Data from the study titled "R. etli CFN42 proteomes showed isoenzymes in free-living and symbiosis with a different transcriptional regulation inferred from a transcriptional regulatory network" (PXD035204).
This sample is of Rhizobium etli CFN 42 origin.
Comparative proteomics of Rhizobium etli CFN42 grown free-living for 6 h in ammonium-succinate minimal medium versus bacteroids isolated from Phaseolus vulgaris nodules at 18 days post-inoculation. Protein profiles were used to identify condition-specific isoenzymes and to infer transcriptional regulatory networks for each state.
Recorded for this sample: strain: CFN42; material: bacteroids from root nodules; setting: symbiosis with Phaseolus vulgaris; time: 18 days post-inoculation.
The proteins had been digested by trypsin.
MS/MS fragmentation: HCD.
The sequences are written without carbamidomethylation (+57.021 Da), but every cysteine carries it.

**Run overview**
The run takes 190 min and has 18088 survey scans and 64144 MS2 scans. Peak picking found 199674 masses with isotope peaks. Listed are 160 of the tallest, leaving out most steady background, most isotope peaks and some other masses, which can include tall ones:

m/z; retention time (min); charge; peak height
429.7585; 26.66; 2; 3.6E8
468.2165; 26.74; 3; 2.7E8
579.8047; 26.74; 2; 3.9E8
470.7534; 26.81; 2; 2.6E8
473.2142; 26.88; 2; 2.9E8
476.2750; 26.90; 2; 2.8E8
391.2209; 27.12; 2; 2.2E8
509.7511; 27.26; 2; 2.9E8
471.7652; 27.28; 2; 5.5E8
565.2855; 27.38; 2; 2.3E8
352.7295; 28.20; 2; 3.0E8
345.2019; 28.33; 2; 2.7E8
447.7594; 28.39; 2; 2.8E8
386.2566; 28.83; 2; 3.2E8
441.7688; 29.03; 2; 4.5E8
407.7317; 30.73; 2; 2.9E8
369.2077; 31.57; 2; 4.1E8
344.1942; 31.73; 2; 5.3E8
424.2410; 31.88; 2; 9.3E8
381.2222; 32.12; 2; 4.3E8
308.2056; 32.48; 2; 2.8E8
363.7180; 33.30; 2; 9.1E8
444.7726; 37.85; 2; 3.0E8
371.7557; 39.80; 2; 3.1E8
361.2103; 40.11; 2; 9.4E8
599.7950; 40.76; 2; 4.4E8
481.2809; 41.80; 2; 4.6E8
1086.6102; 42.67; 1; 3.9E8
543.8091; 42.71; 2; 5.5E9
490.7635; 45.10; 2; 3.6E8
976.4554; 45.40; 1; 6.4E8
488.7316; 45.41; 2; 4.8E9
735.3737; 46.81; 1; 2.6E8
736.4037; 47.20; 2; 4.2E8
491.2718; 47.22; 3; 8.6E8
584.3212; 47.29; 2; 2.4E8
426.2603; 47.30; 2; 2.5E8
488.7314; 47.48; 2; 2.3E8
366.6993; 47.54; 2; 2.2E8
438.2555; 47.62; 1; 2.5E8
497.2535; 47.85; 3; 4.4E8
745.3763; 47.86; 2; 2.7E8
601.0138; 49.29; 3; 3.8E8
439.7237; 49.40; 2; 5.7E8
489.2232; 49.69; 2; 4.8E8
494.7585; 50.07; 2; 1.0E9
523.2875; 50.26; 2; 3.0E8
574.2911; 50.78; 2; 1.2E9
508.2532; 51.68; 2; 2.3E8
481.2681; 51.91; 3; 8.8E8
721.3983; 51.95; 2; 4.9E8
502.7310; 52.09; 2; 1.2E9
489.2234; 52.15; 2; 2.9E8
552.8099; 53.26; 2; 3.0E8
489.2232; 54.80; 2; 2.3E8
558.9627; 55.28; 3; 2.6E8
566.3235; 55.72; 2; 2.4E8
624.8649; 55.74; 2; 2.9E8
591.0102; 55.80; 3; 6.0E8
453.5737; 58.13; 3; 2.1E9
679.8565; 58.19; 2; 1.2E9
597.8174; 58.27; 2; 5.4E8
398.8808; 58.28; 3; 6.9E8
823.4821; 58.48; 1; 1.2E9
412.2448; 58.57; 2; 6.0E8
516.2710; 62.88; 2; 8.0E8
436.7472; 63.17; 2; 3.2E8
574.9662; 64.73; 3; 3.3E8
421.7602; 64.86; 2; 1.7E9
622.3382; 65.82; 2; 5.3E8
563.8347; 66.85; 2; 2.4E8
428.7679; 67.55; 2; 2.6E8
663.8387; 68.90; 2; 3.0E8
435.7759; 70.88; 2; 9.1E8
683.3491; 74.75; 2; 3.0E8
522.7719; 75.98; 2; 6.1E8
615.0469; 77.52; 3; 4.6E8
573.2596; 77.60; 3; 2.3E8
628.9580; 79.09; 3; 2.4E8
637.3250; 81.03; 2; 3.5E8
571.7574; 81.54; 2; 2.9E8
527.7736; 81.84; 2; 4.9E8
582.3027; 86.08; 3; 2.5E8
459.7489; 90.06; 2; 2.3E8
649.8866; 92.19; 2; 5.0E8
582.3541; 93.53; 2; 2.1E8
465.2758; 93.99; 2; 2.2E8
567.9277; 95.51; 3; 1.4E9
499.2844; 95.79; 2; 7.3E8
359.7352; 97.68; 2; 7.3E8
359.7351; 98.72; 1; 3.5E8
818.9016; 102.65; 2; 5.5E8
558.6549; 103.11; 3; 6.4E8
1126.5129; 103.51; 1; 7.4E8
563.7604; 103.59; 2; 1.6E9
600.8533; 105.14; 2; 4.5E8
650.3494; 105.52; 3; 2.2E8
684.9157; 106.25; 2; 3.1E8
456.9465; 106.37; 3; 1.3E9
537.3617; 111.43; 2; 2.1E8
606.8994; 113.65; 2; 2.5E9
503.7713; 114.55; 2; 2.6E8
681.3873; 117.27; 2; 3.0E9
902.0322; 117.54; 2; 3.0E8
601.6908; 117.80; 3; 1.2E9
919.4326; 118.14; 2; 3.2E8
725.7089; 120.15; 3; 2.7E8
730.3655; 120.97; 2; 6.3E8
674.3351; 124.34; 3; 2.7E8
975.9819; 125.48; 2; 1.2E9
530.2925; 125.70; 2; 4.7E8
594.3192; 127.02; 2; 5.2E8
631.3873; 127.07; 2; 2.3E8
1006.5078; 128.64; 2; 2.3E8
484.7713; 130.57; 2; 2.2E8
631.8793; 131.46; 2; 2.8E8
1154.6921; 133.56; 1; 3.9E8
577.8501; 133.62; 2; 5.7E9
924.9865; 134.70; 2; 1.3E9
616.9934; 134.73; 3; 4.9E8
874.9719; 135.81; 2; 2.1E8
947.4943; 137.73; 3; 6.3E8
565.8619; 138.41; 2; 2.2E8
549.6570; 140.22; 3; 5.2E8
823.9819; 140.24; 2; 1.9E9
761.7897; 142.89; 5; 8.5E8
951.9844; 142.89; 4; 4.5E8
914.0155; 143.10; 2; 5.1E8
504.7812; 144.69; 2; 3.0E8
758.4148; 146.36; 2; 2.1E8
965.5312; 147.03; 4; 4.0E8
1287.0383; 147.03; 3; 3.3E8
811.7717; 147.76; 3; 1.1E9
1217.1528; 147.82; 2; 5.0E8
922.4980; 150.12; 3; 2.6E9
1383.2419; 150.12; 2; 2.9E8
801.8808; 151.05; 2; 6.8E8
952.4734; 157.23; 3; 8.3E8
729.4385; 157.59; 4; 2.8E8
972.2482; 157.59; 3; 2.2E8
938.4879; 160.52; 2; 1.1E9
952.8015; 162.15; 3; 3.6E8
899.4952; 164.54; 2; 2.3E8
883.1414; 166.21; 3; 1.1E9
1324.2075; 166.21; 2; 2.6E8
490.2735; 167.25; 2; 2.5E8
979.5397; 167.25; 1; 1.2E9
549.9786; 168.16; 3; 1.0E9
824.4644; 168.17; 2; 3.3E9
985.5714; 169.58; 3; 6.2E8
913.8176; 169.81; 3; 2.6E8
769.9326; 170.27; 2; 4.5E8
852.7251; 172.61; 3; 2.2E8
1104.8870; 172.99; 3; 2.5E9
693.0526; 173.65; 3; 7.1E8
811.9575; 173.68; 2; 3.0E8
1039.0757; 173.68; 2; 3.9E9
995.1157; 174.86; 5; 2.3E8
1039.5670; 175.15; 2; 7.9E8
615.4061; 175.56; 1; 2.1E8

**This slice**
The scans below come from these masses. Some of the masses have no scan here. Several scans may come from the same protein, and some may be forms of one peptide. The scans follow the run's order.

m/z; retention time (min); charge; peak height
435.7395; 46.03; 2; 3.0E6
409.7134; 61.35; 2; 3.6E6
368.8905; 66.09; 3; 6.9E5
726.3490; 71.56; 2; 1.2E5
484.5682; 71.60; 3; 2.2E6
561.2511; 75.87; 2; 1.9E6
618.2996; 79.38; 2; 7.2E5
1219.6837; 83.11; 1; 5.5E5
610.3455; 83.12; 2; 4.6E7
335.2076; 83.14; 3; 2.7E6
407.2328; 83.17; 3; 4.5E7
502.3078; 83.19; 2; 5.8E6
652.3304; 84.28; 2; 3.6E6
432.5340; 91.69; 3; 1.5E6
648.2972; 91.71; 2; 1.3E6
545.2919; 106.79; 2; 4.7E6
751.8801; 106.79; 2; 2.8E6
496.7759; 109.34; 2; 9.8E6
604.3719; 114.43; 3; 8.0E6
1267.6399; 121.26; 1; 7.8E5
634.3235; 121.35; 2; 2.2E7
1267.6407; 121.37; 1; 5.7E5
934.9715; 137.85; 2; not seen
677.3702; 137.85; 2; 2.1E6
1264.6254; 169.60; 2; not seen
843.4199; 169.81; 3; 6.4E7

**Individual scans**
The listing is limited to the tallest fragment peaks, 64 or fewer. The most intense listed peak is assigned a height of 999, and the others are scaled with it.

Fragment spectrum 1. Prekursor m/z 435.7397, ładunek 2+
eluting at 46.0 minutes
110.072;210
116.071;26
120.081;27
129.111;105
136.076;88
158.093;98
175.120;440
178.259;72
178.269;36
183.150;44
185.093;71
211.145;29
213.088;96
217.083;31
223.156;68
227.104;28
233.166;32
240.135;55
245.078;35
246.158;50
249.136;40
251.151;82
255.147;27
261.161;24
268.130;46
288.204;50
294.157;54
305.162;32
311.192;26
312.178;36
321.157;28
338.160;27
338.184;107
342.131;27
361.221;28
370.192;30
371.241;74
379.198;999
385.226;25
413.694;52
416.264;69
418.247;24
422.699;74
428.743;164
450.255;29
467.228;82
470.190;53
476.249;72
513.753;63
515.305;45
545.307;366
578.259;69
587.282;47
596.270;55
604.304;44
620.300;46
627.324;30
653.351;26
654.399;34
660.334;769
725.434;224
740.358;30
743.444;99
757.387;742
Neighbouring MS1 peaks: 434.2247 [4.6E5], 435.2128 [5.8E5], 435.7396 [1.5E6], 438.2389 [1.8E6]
Candidate: IPDEQIR (confidence 99%)
From: Probable monooxygenase protein (RHE_PC00025, Q2K174)
Ion assignments: y1 = 175.120 | y2 = 288.204 | y3 = 416.264 | y4 = 545.307 | y5 = 660.334 | y6 = 757.387 | y6 2+ = 379.198 | b2 = 211.145 | y1-NH3 = 158.093 | y6-NH3 = 740.358 | y6-H2O 2+ = 370.192 | a2 = 183.150 | internal PD-CO = 185.093 | internal PD = 213.088 | internal DE-CO = 217.083 | internal DE = 245.078 | internal PDE = 342.131 | internal PDEQ = 470.190

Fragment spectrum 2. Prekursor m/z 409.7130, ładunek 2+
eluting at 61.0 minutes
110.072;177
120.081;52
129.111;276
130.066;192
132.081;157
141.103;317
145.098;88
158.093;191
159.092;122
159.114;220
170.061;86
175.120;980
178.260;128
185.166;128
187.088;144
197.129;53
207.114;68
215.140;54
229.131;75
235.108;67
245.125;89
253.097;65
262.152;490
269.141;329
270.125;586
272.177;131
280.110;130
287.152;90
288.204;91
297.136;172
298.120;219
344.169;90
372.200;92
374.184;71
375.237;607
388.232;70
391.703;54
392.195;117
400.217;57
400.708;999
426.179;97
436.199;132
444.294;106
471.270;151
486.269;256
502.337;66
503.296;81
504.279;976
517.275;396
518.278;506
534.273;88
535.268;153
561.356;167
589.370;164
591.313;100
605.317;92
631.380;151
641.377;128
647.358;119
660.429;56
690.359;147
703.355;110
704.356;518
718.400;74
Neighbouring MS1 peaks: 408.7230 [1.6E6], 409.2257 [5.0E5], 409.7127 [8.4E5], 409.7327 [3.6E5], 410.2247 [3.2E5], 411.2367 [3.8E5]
Candidate: unidentified

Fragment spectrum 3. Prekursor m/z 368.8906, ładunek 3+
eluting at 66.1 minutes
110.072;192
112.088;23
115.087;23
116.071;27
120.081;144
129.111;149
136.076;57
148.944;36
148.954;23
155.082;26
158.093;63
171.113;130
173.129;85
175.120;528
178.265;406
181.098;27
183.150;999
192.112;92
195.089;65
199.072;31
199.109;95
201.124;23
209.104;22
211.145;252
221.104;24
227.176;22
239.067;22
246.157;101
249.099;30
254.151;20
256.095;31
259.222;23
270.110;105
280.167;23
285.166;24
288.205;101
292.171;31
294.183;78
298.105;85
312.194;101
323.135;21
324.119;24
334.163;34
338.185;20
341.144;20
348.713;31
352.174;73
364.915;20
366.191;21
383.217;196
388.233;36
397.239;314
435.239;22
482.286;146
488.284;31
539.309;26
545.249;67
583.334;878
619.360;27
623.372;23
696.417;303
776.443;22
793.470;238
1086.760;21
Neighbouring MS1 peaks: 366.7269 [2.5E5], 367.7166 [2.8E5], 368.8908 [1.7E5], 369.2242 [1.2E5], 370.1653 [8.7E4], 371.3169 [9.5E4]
Candidate: TPLPITVHAR (confidence 99%)
From: Putative nitrogen fixation protein (RHECIAT_PB0000276, B3Q2S8)
Ion assignments: y1 = 175.120 | y2 = 246.157 | y3 = 383.217 | y3 2+ = 192.112 | y4 = 482.286 | y5 = 583.334 | y5 2+ = 292.171 | y6 = 696.417 | y6 2+ = 348.713 | y7 = 793.470 | y7 2+ = 397.239 | b2 = 199.109 | b3 = 312.194 | y1-NH3 = 158.093 | y3-NH3 = 366.191 | y7-NH3 = 776.443 | y7-H2O 2+ = 388.233 | b2-H2O = 181.098 | b3-H2O = 294.183 | a2 = 171.113 | internal TV-CO = 173.129 | internal PL-CO = 183.150 | internal TV = 201.124 | internal HA = 209.104 | internal PL = 211.145 | internal TVH = 338.185 | internal PITVHA = 619.360 | imm(H) = 110.072 | imm(R-NH3) = 112.088

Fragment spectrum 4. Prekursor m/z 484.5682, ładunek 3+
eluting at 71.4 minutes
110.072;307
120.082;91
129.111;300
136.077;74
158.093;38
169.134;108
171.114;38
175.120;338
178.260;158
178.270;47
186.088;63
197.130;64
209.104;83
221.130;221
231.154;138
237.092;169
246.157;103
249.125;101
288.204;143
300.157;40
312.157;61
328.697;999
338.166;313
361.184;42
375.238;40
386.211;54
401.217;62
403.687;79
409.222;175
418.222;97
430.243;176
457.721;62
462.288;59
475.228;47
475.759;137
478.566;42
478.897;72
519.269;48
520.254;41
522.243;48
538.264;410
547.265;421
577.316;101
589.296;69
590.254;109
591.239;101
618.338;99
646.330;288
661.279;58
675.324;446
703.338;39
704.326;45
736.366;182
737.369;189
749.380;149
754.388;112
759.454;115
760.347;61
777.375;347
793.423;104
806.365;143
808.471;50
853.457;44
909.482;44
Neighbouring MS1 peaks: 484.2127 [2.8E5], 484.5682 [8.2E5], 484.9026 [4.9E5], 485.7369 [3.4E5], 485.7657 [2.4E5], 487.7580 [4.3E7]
Candidate: RGGFEVMHEFSR (confidence 99%)
From: Probable aldehyde dehydrogenase protein (RHE_PF00196, Q2JZ99)
Ion assignments: y1 = 175.120 | y3 = 409.222 | y4 = 538.264 | y5 = 675.324 | y5 2+ = 338.166 | y6 = 806.365 | y6 2+ = 403.687 | b4 = 418.222 | b5 = 547.265 | b6 = 646.330 | b7 = 777.375 | b8 2+ = 457.721 | b9 2+ = 522.243 | y1-NH3 = 158.093 | y4-H2O = 520.254 | b7-NH3 = 760.347 | a5 = 519.269 | a6 = 618.338 | a7 = 749.380 | prec-H2O 3+ = 478.566 | prec-NH3 3+ = 478.897 | imm(H) = 110.072 | imm(F) = 120.082

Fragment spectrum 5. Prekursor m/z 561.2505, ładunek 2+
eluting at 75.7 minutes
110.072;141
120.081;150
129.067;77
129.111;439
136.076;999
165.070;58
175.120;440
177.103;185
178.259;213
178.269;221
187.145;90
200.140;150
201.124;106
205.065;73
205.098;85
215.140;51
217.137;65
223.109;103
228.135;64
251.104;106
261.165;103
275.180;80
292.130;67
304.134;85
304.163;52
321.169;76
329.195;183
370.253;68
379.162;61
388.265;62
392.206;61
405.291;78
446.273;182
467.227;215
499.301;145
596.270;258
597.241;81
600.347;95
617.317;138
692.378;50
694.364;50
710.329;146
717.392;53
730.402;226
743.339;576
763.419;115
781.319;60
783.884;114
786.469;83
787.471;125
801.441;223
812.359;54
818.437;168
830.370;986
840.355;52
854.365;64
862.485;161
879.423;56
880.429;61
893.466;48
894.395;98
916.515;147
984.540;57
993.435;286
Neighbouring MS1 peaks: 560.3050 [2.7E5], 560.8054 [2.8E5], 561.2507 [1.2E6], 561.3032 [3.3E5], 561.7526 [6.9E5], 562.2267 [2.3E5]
Candidate: GAYSFEYER (confidence 99%)
From: Probable monooxygenase protein (RHE_PC00025, Q2K174)
Ion assignments: y1 = 175.120 | y2 = 304.163 | y3 = 467.227 | y4 = 596.270 | y5 = 743.339 | y6 = 830.370 | y7 = 993.435 | b2 = 129.067 | b3 = 292.130 | b4 = 379.162 | y6-H2O = 812.359 | internal YS-CO = 223.109 | internal YS = 251.104 | imm(F) = 120.081 | imm(Y) = 136.076

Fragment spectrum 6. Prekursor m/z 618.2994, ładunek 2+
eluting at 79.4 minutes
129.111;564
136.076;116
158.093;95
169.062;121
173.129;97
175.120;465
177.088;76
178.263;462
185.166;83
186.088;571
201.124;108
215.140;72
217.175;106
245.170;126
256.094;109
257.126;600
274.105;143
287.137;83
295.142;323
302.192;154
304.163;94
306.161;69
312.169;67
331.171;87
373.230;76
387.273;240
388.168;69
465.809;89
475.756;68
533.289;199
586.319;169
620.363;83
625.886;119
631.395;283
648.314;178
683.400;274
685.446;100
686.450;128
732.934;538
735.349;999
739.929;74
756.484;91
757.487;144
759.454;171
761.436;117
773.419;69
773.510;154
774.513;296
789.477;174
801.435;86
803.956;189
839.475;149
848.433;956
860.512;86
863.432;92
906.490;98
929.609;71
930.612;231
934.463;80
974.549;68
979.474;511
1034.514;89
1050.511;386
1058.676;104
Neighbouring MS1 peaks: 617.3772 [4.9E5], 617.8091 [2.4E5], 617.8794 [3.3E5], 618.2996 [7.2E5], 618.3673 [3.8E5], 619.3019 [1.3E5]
Candidate: ANAMLSDQVMR (confidence 99%)
From: Probable monooxygenase protein (RHE_PC00025, Q2K174)
Ion assignments: y1 = 175.120 | y2 = 306.161 | y4 = 533.289 | y5 = 648.314 | y6 = 735.349 | y7 = 848.433 | y8 = 979.474 | y9 = 1050.511 | b2 = 186.088 | b3 = 257.126 | b4 = 388.168 | b2-NH3 = 169.062 | a2 = 158.093 | internal LS-CO = 173.129 | internal LS = 201.124

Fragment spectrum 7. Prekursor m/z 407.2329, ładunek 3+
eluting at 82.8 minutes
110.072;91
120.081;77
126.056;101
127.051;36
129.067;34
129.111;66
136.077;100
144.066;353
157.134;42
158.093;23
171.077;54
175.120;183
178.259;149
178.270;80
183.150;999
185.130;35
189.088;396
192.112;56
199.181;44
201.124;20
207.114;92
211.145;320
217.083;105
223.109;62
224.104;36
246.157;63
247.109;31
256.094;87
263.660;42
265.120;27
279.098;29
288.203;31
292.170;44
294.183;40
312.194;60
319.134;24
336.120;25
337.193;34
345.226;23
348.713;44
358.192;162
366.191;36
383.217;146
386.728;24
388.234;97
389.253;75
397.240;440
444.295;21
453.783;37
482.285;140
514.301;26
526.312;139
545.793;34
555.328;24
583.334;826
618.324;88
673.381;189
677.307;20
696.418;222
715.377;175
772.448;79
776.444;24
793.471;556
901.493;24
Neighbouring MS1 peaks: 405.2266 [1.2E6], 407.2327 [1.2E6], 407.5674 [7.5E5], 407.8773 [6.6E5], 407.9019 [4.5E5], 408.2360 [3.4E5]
Relative to scan 3, the neutral mass is about 115.03 Da heavier. Recurring here: scan 3's y3 2+, y4, y5, y5 2+, y6, y6 2+, y7 and y7 2+.
Candidate: DTPLPITVHAR (confidence 99%)
From: Putative nitrogen fixation protein (RHECIAT_PB0000276, B3Q2S8)
Ion assignments: y1 = 175.120 | y2 = 246.157 | y3 = 383.217 | y3 2+ = 192.112 | y4 = 482.285 | y5 = 583.334 | y5 2+ = 292.170 | y6 = 696.418 | y6 2+ = 348.713 | y7 = 793.471 | y7 2+ = 397.240 | y8 2+ = 453.783 | b2 = 217.083 | y1-NH3 = 158.093 | y3-NH3 = 366.191 | y7-NH3 = 776.444 | y7-H2O 2+ = 388.234 | a2 = 189.088 | internal PL-CO = 183.150 | internal TV = 201.124 | internal PL = 211.145 | internal TPL-H2O = 294.183 | internal TPL = 312.194 | imm(H) = 110.072

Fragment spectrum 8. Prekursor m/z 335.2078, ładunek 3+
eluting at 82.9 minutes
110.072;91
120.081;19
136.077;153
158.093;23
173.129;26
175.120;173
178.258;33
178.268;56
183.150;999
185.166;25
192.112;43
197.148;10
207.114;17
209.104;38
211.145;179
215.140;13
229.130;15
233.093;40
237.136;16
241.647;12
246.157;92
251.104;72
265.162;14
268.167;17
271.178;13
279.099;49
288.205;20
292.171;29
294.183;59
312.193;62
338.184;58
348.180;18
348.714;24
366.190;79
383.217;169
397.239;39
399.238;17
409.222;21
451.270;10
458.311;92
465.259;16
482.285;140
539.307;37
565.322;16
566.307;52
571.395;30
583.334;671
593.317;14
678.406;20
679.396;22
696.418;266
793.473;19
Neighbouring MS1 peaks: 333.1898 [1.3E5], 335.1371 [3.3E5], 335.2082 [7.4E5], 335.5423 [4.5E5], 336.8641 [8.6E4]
Against scan 3, this peptide measures about 101.05 Da lighter. The peaks in common include scan 3's y3 2+, y4, y5, y5 2+, y6, y6 2+, y7 and y7 2+. Shifted by that mass: scan 3's b3 to 211.145 (b2 here).
Candidate: PLPITVHAR (confidence 99%)
From: Putative nitrogen fixation protein (RHECIAT_PB0000276, B3Q2S8)
Ion assignments: y1 = 175.120 | y2 = 246.157 | y3 = 383.217 | y3 2+ = 192.112 | y4 = 482.285 | y4 2+ = 241.647 | y5 = 583.334 | y5 2+ = 292.171 | y6 = 696.418 | y6 2+ = 348.714 | y7 = 793.473 | y7 2+ = 397.239 | y7 3+ = 265.162 | b2 = 211.145 | y1-NH3 = 158.093 | y2-NH3 = 229.130 | y3-NH3 = 366.190 | y4-NH3 = 465.259 | y5-H2O = 565.322 | y5-NH3 = 566.307 | y6-H2O = 678.406 | y6-NH3 = 679.396 | a2 = 183.150 | internal HA = 209.104 | internal IT = 215.140 | internal VH = 237.136 | internal PIT-H2O = 294.183 | internal PIT = 312.193 | internal TVH = 338.184 | internal TVHA = 409.222 | internal ITVH = 451.270 | imm(H) = 110.072

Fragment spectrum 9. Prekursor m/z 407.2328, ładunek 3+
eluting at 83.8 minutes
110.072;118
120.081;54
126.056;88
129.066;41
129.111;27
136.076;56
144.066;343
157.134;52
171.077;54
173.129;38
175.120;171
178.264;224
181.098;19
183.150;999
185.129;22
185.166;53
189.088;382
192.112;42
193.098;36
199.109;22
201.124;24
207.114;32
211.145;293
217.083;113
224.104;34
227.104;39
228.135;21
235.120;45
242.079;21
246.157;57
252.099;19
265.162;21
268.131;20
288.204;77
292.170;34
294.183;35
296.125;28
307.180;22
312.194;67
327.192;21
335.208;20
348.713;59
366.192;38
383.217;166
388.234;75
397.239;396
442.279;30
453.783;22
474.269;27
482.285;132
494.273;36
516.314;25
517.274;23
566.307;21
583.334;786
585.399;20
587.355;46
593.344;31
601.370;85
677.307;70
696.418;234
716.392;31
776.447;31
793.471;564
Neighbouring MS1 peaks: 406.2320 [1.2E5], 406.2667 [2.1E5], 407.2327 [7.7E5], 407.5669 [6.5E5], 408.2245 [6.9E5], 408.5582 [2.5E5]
Same precursor as scan 7. Recurring here: that scan's y4, y5, y5 2+, y6, y6 2+, y7, y7 2+ and y8 2+.
Candidate: DTPLPITVHAR (confidence 99%)
From: Putative nitrogen fixation protein (RHECIAT_PB0000276, B3Q2S8)
Ion assignments: y1 = 175.120 | y2 = 246.157 | y3 = 383.217 | y3 2+ = 192.112 | y4 = 482.285 | y5 = 583.334 | y5 2+ = 292.170 | y6 = 696.418 | y6 2+ = 348.713 | y7 = 793.471 | y7 2+ = 397.239 | y8 2+ = 453.783 | y9 3+ = 335.208 | b2 = 217.083 | y3-NH3 = 366.192 | y5-NH3 = 566.307 | y7-NH3 = 776.447 | y7-H2O 2+ = 388.234 | b3-H2O = 296.125 | a2 = 189.088 | internal TV-CO = 173.129 | internal TP-H2O = 181.098 | internal PL-CO = 183.150 | internal TP = 199.109 | internal TV = 201.124 | internal PL = 211.145 | internal TPL-H2O = 294.183 | internal TPL = 312.194 | imm(H) = 110.072

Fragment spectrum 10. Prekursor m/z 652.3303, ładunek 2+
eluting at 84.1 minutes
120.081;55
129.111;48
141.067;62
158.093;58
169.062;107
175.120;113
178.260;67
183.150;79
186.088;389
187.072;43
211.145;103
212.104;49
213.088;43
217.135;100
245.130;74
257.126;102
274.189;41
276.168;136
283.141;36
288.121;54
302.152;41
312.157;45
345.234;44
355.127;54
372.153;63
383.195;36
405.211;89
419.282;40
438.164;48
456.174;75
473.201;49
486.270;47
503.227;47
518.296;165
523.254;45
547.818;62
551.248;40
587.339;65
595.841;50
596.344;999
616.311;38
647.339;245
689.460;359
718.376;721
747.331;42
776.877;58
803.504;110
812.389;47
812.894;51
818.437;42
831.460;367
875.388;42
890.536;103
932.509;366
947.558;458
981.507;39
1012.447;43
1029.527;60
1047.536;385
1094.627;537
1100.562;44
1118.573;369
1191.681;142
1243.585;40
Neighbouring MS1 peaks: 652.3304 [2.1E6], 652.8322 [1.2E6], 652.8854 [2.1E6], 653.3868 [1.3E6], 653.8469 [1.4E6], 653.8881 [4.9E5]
Candidate: ANADTLAEIETR (confidence 99%)
From: Probable aldehyde dehydrogenase protein (RHE_PF00196, Q2JZ99)
Ion assignments: y1 = 175.120 | y2 = 276.168 | y3 = 405.211 | y4 = 518.296 | y5 = 647.339 | y6 = 718.376 | y7 = 831.460 | y8 = 932.509 | y9 = 1047.536 | y10 = 1118.573 | b2 = 186.088 | b3 = 257.126 | b4 = 372.153 | b5 = 473.201 | y9-H2O = 1029.527 | y10-H2O = 1100.562 | b2-NH3 = 169.062 | b4-NH3 = 355.127 | b5-NH3 = 456.174 | a2 = 158.093 | internal AD = 187.072 | internal ADT = 288.121

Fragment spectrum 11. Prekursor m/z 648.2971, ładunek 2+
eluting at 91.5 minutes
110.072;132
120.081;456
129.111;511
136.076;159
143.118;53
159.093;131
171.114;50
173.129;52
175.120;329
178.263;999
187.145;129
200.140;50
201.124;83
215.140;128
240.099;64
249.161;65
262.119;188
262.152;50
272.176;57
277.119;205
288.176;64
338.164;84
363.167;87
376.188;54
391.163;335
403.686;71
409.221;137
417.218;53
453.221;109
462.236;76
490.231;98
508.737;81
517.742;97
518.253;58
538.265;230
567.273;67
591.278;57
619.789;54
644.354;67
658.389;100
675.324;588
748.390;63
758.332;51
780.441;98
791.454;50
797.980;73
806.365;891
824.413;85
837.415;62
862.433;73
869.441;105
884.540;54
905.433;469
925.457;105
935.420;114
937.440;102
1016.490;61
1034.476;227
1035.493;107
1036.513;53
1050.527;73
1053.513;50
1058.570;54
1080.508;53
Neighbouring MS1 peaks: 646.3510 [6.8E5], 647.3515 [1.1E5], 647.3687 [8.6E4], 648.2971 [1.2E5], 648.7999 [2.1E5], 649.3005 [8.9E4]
Relative to scan 4, this peptide measures about 156.10 Da lighter. Recurring here: scan 4's y1, y3, y4, y5, y5 2+, y6 and y6 2+. Shifted by that mass: that scan's b4 to 262.119 (b3 here), b5 to 391.163 (b4 here), b6 to 490.231 (b5 here).
Candidate: GGFEVMHEFSR (confidence 99%)
From: Probable aldehyde dehydrogenase protein (RHE_PF00196, Q2JZ99)
Ion assignments: y1 = 175.120 | y2 = 262.152 | y3 = 409.221 | y4 = 538.265 | y5 = 675.324 | y5 2+ = 338.164 | y6 = 806.365 | y6 2+ = 403.686 | y7 = 905.433 | y7 2+ = 453.221 | y8 = 1034.476 | y8 2+ = 517.742 | y9 2+ = 591.278 | y10 2+ = 619.789 | b3 = 262.119 | b4 = 391.163 | b5 = 490.231 | b7 = 758.332 | y8-H2O 2+ = 508.737 | a4 = 363.167 | a5 = 462.236 | internal FE = 277.119 | internal FEV = 376.188 | imm(H) = 110.072 | imm(F) = 120.081

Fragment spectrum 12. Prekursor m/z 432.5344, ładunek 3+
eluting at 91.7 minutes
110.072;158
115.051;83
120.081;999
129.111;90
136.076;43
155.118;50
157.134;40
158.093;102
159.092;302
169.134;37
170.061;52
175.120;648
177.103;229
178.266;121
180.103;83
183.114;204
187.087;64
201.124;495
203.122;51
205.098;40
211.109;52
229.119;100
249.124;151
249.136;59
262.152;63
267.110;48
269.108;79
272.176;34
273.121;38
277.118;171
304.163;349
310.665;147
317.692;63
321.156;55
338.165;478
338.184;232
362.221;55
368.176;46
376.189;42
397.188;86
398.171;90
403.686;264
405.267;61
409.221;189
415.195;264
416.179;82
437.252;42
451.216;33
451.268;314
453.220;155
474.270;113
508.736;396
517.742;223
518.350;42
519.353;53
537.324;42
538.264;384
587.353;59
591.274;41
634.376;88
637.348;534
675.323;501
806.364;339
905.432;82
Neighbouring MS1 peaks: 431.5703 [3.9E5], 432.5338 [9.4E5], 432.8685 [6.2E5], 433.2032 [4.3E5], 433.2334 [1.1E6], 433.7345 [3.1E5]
The same neutral mass as scan 11, in a different charge state and at about the same time. The peaks in common include scan 11's y5, y5 2+, y6, y6 2+, y7, y7 2+, y8 2+ and y9 2+.
Candidate: GGFEVMHEFSR (confidence 99%)
From: Probable aldehyde dehydrogenase protein (RHE_PF00196, Q2JZ99)
Ion assignments: y1 = 175.120 | y2 = 262.152 | y3 = 409.221 | y4 = 538.264 | y5 = 675.323 | y5 2+ = 338.165 | y6 = 806.364 | y6 2+ = 403.686 | y7 = 905.432 | y7 2+ = 453.220 | y8 2+ = 517.742 | y9 2+ = 591.274 | b2 = 115.051 | y1-NH3 = 158.093 | y8-H2O 2+ = 508.736 | internal GF-CO = 177.103 | internal EV-CO = 201.124 | internal GF = 205.098 | internal EV-H2O = 211.109 | internal EV = 229.119 | internal FE-CO = 249.124 | internal HE = 267.110 | internal MH = 269.108 | internal FE = 277.118 | internal VMH = 368.176 | internal FEV = 376.189 | imm(H) = 110.072 | imm(F) = 120.081

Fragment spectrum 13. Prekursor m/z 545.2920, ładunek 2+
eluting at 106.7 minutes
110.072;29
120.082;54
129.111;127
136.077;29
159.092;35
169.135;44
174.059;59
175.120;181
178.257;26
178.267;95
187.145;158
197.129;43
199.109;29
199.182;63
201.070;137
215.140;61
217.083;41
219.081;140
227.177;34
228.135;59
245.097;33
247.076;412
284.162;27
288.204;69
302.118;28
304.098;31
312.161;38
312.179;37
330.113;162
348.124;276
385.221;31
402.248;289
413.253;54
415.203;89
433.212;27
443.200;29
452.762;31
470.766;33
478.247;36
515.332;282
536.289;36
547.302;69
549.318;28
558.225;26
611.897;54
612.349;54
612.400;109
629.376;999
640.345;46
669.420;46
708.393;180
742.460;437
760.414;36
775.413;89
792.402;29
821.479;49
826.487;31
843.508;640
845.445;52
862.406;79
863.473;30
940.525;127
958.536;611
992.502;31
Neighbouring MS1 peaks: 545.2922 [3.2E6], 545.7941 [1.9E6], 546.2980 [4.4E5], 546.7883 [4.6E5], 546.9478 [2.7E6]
Candidate: MDTLNINLR (confidence 50%); alternatively MDTLNLNLR (confidence 50%)
Mass alone cannot separate the I and L versions.
From: Probable aldehyde dehydrogenase protein (RHE_PF00196, Q2JZ99)
Ion assignments (top candidate): y1 = 175.120 | y2 = 288.204 | y3 = 402.248 | y4 = 515.332 | y5 = 629.376 | y6 = 742.460 | y7 = 843.508 | y8 = 958.536 | b2 = 247.076 | b3 = 348.124 | y3-NH3 = 385.221 | y5-NH3 = 612.349 | y7-NH3 = 826.487 | y7-H2O 2+ = 413.253 | y8-H2O = 940.525 | y8-H2O 2+ = 470.766 | b3-H2O = 330.113 | b4-H2O = 443.200 | b5-NH3 = 558.225 | a2 = 219.081 | prec-H2O 2+ = 536.289 | internal TL-CO = 187.145 | internal TL-H2O = 197.129 | internal TL = 215.140 | internal DT = 217.083 | internal LN = 228.135

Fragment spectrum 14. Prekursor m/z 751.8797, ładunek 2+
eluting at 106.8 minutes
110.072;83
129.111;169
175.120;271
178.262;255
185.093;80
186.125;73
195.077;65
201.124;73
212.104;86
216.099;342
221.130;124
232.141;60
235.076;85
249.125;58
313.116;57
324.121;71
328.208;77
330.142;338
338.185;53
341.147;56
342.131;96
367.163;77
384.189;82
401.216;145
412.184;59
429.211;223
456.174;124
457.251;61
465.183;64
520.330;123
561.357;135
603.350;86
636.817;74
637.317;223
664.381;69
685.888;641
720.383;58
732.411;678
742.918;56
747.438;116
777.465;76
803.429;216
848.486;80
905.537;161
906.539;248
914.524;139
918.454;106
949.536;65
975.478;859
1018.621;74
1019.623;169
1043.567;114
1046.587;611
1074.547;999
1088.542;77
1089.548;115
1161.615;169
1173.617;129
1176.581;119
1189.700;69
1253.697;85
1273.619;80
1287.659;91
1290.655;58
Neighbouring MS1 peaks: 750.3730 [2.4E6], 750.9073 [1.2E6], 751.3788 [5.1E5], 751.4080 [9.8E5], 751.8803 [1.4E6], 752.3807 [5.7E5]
Candidate: TNNVVGDAETVIDR (confidence 99%)
From: Probable monooxygenase protein (RHE_PC00025, Q2K174)
Ion assignments: y1 = 175.120 | y5 = 603.350 | y7 = 803.429 | y8 = 918.454 | y9 = 975.478 | y10 = 1074.547 | y11 = 1173.617 | y12 = 1287.659 | b2 = 216.099 | b3 = 330.142 | b4 = 429.211 | b3-NH3 = 313.116 | b4-NH3 = 412.184 | a4 = 401.216

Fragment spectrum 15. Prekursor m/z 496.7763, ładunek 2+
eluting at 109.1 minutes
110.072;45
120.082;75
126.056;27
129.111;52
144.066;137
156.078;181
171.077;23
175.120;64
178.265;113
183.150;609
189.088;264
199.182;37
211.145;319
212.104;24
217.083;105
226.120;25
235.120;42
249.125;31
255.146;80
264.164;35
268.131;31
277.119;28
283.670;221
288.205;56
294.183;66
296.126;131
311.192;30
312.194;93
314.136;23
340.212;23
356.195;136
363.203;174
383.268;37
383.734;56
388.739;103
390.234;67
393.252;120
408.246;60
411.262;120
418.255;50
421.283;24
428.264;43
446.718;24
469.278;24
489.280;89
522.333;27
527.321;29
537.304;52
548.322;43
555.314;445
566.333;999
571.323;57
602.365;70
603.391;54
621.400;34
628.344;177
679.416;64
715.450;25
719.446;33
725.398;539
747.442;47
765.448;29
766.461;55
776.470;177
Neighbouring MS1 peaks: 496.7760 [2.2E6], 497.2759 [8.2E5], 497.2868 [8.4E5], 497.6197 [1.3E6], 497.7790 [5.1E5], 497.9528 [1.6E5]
Compared with scan 9, the neutral mass is about 227.14 Da lighter. Shared peaks include that scan's b2. Moved by the same mass: scan 9's y3 to 156.078 (y1 here), y4 to 255.146 (y2 here), y5 to 356.195 (y3 here), y6 to 469.278 (y4 here), y7 to 566.333 (y5 here).
Candidate: DTPLPITVH (confidence 99%)
From: Putative nitrogen fixation protein (RHECIAT_PB0000276, B3Q2S8)
Ion assignments: y1 = 156.078 | y2 = 255.146 | y3 = 356.195 | y4 = 469.278 | y5 = 566.333 | y5 2+ = 283.670 | y6 = 679.416 | y6 2+ = 340.212 | y7 = 776.470 | y7 2+ = 388.739 | b2 = 217.083 | b3 = 314.136 | y5-H2O = 548.322 | b3-H2O = 296.126 | a2 = 189.088 | internal TPL-H2O = 294.183 | internal TPL = 312.194 | internal PITV = 411.262 | internal PLPI = 421.283 | internal PLPIT = 522.333 | internal PLPITV = 621.400 | imm(H) = 110.072

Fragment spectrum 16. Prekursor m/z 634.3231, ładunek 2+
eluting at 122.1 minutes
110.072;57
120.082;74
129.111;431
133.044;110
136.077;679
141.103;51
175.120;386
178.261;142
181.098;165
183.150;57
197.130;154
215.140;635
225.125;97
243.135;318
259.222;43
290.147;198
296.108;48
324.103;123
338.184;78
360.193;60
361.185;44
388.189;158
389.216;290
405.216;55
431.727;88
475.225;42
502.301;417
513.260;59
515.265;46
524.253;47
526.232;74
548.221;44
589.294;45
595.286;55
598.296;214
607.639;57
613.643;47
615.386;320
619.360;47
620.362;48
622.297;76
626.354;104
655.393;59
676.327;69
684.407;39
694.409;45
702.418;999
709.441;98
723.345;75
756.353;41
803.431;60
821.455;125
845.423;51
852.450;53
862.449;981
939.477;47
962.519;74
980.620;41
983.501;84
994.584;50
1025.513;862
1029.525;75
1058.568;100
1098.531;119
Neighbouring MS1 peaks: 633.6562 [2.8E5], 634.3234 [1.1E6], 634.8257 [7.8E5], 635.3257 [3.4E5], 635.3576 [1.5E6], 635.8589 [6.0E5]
Candidate: ELYCSLLVDR (confidence 99%)
From: Succinate--CoA ligase [ADP-forming] subunit beta (sucC, Q2K3F0)
Ion assignments: y1 = 175.120 | y2 = 290.147 | y3 = 389.216 | y4 = 502.301 | y5 = 615.386 | y6 = 702.418 | y7 = 862.449 | y7 2+ = 431.727 | y8 = 1025.513 | y8 2+ = 513.260 | b2 = 243.135 | y6-H2O = 684.407 | y7-NH3 = 845.423 | b2-H2O = 225.125 | b3-H2O = 388.189 | b4-H2O = 548.221 | a2 = 215.140 | internal YC-CO = 296.108 | internal YC = 324.103 | imm(C(cam)) = 133.044 | imm(Y) = 136.077

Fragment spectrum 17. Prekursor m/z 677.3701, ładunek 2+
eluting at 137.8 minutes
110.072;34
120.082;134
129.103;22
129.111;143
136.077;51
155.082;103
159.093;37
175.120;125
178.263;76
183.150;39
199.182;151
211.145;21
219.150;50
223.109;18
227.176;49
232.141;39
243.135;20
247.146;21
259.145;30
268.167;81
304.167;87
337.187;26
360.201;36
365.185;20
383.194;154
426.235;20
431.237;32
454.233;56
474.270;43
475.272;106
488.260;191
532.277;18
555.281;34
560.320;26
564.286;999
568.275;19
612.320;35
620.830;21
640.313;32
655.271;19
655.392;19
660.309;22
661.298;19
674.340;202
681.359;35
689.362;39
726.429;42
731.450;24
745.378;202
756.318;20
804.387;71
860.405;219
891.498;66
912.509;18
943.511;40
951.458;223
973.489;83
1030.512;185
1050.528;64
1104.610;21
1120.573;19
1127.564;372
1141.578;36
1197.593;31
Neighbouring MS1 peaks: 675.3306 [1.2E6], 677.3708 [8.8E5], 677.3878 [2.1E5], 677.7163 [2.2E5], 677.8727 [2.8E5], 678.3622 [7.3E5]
Candidate: LLPGLDAWGAGQR (confidence 99%)
From: Probable monooxygenase protein (RHE_PC00025, Q2K174)
Ion assignments: y1 = 175.120 | y3 = 360.201 | y4 = 431.237 | y5 = 488.260 | y6 = 674.340 | y7 = 745.378 | y8 = 860.405 | y9 = 973.489 | y10 = 1030.512 | y11 = 1127.564 | y11 2+ = 564.286 | y12 2+ = 620.830 | b2 = 227.176 | y11-H2O 2+ = 555.281 | y12-NH3 2+ = 612.320 | a2 = 199.182 | internal PG = 155.082 | internal LP-CO = 183.150 | internal LP = 211.145 | internal LPG = 268.167 | internal PGLD = 383.194 | internal PGLDA = 454.233 | internal PGLDAW = 640.313 | imm(W) = 159.093

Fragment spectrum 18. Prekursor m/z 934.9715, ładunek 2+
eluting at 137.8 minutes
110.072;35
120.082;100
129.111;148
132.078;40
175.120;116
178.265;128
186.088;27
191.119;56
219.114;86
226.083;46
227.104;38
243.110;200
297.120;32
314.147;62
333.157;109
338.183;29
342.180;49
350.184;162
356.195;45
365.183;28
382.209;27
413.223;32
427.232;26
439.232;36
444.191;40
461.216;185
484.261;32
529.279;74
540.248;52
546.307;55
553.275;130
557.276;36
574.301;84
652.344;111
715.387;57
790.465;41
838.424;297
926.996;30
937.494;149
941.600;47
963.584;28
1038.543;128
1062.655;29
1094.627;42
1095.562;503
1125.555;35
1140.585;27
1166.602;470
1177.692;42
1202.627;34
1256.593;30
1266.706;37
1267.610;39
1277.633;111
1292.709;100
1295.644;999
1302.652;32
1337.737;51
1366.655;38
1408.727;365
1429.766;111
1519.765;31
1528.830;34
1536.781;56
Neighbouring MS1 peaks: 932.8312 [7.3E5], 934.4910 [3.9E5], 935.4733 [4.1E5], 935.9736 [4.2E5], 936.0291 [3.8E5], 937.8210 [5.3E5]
Candidate: FANQIEAGTVWVNTYR (confidence 99%)
From: Probable aldehyde dehydrogenase protein (RHE_PF00196, Q2JZ99)
Ion assignments: y1 = 175.120 | y2 = 338.183 | y3 = 439.232 | y4 = 553.275 | y5 = 652.344 | y6 = 838.424 | y7 = 937.494 | y8 = 1038.543 | y9 = 1095.562 | y10 = 1166.602 | y11 = 1295.644 | y12 = 1408.727 | y13 = 1536.781 | b2 = 219.114 | b3 = 333.157 | b4 = 461.216 | b5 = 574.301 | y11-H2O = 1277.633 | y13-NH3 = 1519.765 | b4-NH3 = 444.191 | b5-NH3 = 557.276 | a2 = 191.119 | a5 = 546.307 | internal AN = 186.088 | internal NQ = 243.110 | internal ANQ = 314.147 | internal NQI = 356.195 | internal ANQI = 427.232 | imm(F) = 120.082

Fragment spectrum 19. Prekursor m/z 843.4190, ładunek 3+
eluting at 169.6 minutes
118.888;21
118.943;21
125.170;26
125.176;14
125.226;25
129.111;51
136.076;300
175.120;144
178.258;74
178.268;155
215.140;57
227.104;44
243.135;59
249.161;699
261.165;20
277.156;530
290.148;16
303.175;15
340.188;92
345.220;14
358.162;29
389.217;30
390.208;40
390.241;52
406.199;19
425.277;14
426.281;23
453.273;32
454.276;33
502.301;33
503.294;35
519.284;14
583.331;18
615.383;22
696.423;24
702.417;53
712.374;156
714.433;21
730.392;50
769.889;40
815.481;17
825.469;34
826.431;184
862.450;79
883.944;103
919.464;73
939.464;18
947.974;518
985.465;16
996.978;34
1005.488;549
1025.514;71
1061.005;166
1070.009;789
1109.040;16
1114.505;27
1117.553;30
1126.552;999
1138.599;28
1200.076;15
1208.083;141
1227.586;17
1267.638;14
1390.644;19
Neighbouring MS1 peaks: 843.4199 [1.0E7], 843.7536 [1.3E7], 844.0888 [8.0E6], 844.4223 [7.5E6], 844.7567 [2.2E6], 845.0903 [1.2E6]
Compared with scan 16, the neutral mass is about 1260.60 Da heavier. The peaks in common include that scan's y1, y2, y3, y4, y5, y6, y7 and y8.
Candidate: LYIEDGADIDRELYCSLLVDR (confidence 99%)
From: Succinate--CoA ligase [ADP-forming] subunit beta (sucC, Q2K3F0)
Ion assignments: y1 = 175.120 | y2 = 290.148 | y3 = 389.217 | y4 = 502.301 | y5 = 615.383 | y6 = 702.417 | y7 = 862.450 | y8 = 1025.514 | y9 = 1138.599 | y10 = 1267.638 | y11 2+ = 712.374 | y12 2+ = 769.889 | y13 2+ = 826.431 | y14 2+ = 883.944 | y15 2+ = 919.464 | y16 2+ = 947.974 | y17 2+ = 1005.488 | y18 2+ = 1070.009 | y19 2+ = 1126.552 | y20 2+ = 1208.083 | b2 = 277.156 | b3 = 390.241 | b4 = 519.284 | b12 = 1390.644 | y16-NH3 2+ = 939.464 | y17-NH3 2+ = 996.978 | y18-H2O 2+ = 1061.005 | y19-H2O 2+ = 1117.553 | a2 = 249.161 | internal IE-CO = 215.140 | internal IE = 243.135 | internal IED = 358.162 | internal YIE = 406.199 | imm(Y) = 136.076

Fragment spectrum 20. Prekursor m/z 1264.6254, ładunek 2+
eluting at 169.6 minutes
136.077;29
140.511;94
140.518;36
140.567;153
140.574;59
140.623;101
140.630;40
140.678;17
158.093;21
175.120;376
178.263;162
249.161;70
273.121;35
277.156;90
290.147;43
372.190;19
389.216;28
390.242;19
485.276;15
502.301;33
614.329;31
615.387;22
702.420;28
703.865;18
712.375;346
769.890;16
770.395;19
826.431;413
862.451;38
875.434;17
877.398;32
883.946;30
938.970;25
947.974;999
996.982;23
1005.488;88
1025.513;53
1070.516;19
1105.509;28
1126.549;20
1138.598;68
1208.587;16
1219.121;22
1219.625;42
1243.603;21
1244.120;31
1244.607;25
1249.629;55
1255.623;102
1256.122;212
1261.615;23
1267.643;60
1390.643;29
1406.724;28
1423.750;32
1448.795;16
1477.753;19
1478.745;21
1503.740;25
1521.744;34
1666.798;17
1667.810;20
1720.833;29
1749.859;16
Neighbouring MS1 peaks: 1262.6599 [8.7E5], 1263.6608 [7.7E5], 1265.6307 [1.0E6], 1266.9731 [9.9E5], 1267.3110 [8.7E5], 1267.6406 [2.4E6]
Same neutral mass as scan 19, in a different charge state and at about the same time. The peaks in common include scan 19's y10, y11 2+, y12 2+, y13 2+, y14 2+, y16 2+, y17 2+ and y19 2+.
Candidate: LYIEDGADIDRELYCSLLVDR (confidence 99%)
From: Succinate--CoA ligase [ADP-forming] subunit beta (sucC, Q2K3F0)
Ion assignments: y1 = 175.120 | y2 = 290.147 | y3 = 389.216 | y4 = 502.301 | y5 = 615.387 | y6 = 702.420 | y7 = 862.451 | y8 = 1025.513 | y9 = 1138.598 | y10 = 1267.643 | y11 = 1423.750 | y11 2+ = 712.375 | y12 2+ = 769.890 | y13 2+ = 826.431 | y14 2+ = 883.946 | y16 2+ = 947.974 | y17 2+ = 1005.488 | y19 2+ = 1126.549 | b2 = 277.156 | b3 = 390.242 | b8 = 877.398 | b10 = 1105.509 | b11 = 1261.615 | b13 = 1503.740 | b14 = 1666.798 | b18 2+ = 1070.516 | y1-NH3 = 158.093 | y2-NH3 = 273.121 | y3-NH3 = 372.190 | y4-NH3 = 485.276 | y10-H2O = 1249.629 | y11-NH3 = 1406.724 | y11-NH3 2+ = 703.865 | y12-NH3 = 1521.744 | y14-NH3 = 1749.859 | y14-NH3 2+ = 875.434 | y16-H2O 2+ = 938.970 | y17-NH3 2+ = 996.982 | b11-H2O = 1243.603 | a2 = 249.161 | prec-H2O 2+ = 1255.623 | prec-NH3 2+ = 1256.122 | imm(Y) = 136.077 | y12 2+ M+1 = 770.395 | b11-H2O M+1 = 1244.607 | b14 M+1 = 1667.810

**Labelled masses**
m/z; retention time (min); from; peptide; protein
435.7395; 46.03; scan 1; IPDEQIR; Probable monooxygenase protein (Q2K174)
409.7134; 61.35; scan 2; unlabelled; -
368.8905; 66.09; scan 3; TPLPITVHAR; Putative nitrogen fixation protein (B3Q2S8)
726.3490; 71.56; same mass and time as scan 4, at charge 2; RGGFEVMHEFSR; Probable aldehyde dehydrogenase protein (Q2JZ99)
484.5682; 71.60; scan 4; RGGFEVMHEFSR; Probable aldehyde dehydrogenase protein (Q2JZ99)
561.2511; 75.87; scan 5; GAYSFEYER; Probable monooxygenase protein (Q2K174)
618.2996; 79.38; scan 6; ANAMLSDQVMR; Probable monooxygenase protein (Q2K174)
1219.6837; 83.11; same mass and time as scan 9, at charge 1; DTPLPITVHAR; Putative nitrogen fixation protein (B3Q2S8)
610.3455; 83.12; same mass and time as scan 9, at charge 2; DTPLPITVHAR; Putative nitrogen fixation protein (B3Q2S8)
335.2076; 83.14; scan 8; PLPITVHAR; Putative nitrogen fixation protein (B3Q2S8)
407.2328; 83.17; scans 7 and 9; DTPLPITVHAR; Putative nitrogen fixation protein (B3Q2S8)
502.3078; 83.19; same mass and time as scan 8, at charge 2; PLPITVHAR; Putative nitrogen fixation protein (B3Q2S8)
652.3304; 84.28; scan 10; ANADTLAEIETR; Probable aldehyde dehydrogenase protein (Q2JZ99)
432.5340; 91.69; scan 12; GGFEVMHEFSR; Probable aldehyde dehydrogenase protein (Q2JZ99)
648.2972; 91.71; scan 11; GGFEVMHEFSR; Probable aldehyde dehydrogenase protein (Q2JZ99)
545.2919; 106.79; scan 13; MDTLNINLR (I or L uncertain); Probable aldehyde dehydrogenase protein (Q2JZ99)
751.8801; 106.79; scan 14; TNNVVGDAETVIDR; Probable monooxygenase protein (Q2K174)
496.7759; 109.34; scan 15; DTPLPITVH; Putative nitrogen fixation protein (B3Q2S8)
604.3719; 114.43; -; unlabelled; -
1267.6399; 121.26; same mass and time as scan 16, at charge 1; ELYCSLLVDR; sucC
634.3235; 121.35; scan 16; ELYCSLLVDR; sucC
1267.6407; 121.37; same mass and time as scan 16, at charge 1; ELYCSLLVDR; sucC
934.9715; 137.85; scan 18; FANQIEAGTVWVNTYR; Probable aldehyde dehydrogenase protein (Q2JZ99)
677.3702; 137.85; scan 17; LLPGLDAWGAGQR; Probable monooxygenase protein (Q2K174)
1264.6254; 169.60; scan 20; LYIEDGADIDRELYCSLLVDR; sucC
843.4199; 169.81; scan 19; LYIEDGADIDRELYCSLLVDR; sucC

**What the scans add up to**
- Scans 1, 5, 6, 14 and 17: 5 peptides of Probable monooxygenase protein (RHE_PC00025, Q2K174). These scans cover residues 109-130 and 273-304 of its 346 residues.
- Scans 3, 7, 8, 9 and 15: 4 peptides of Putative nitrogen fixation protein (RHECIAT_PB0000276, B3Q2S8). These scans cover residues 54-64 of its 70 residues.
- Scans 4, 10, 11, 12, 13 and 18: 5 peptides of Probable aldehyde dehydrogenase protein (RHE_PF00196, Q2JZ99). These scans cover residues 89-100, 140-148, 438-453 and 472-483 of its 504 residues.
- Scans 16, 19 and 20: 2 peptides of Succinate--CoA ligase [ADP-forming] subunit beta (sucC, Q2K3F0). These scans cover residues 106-126 of its 397 residues.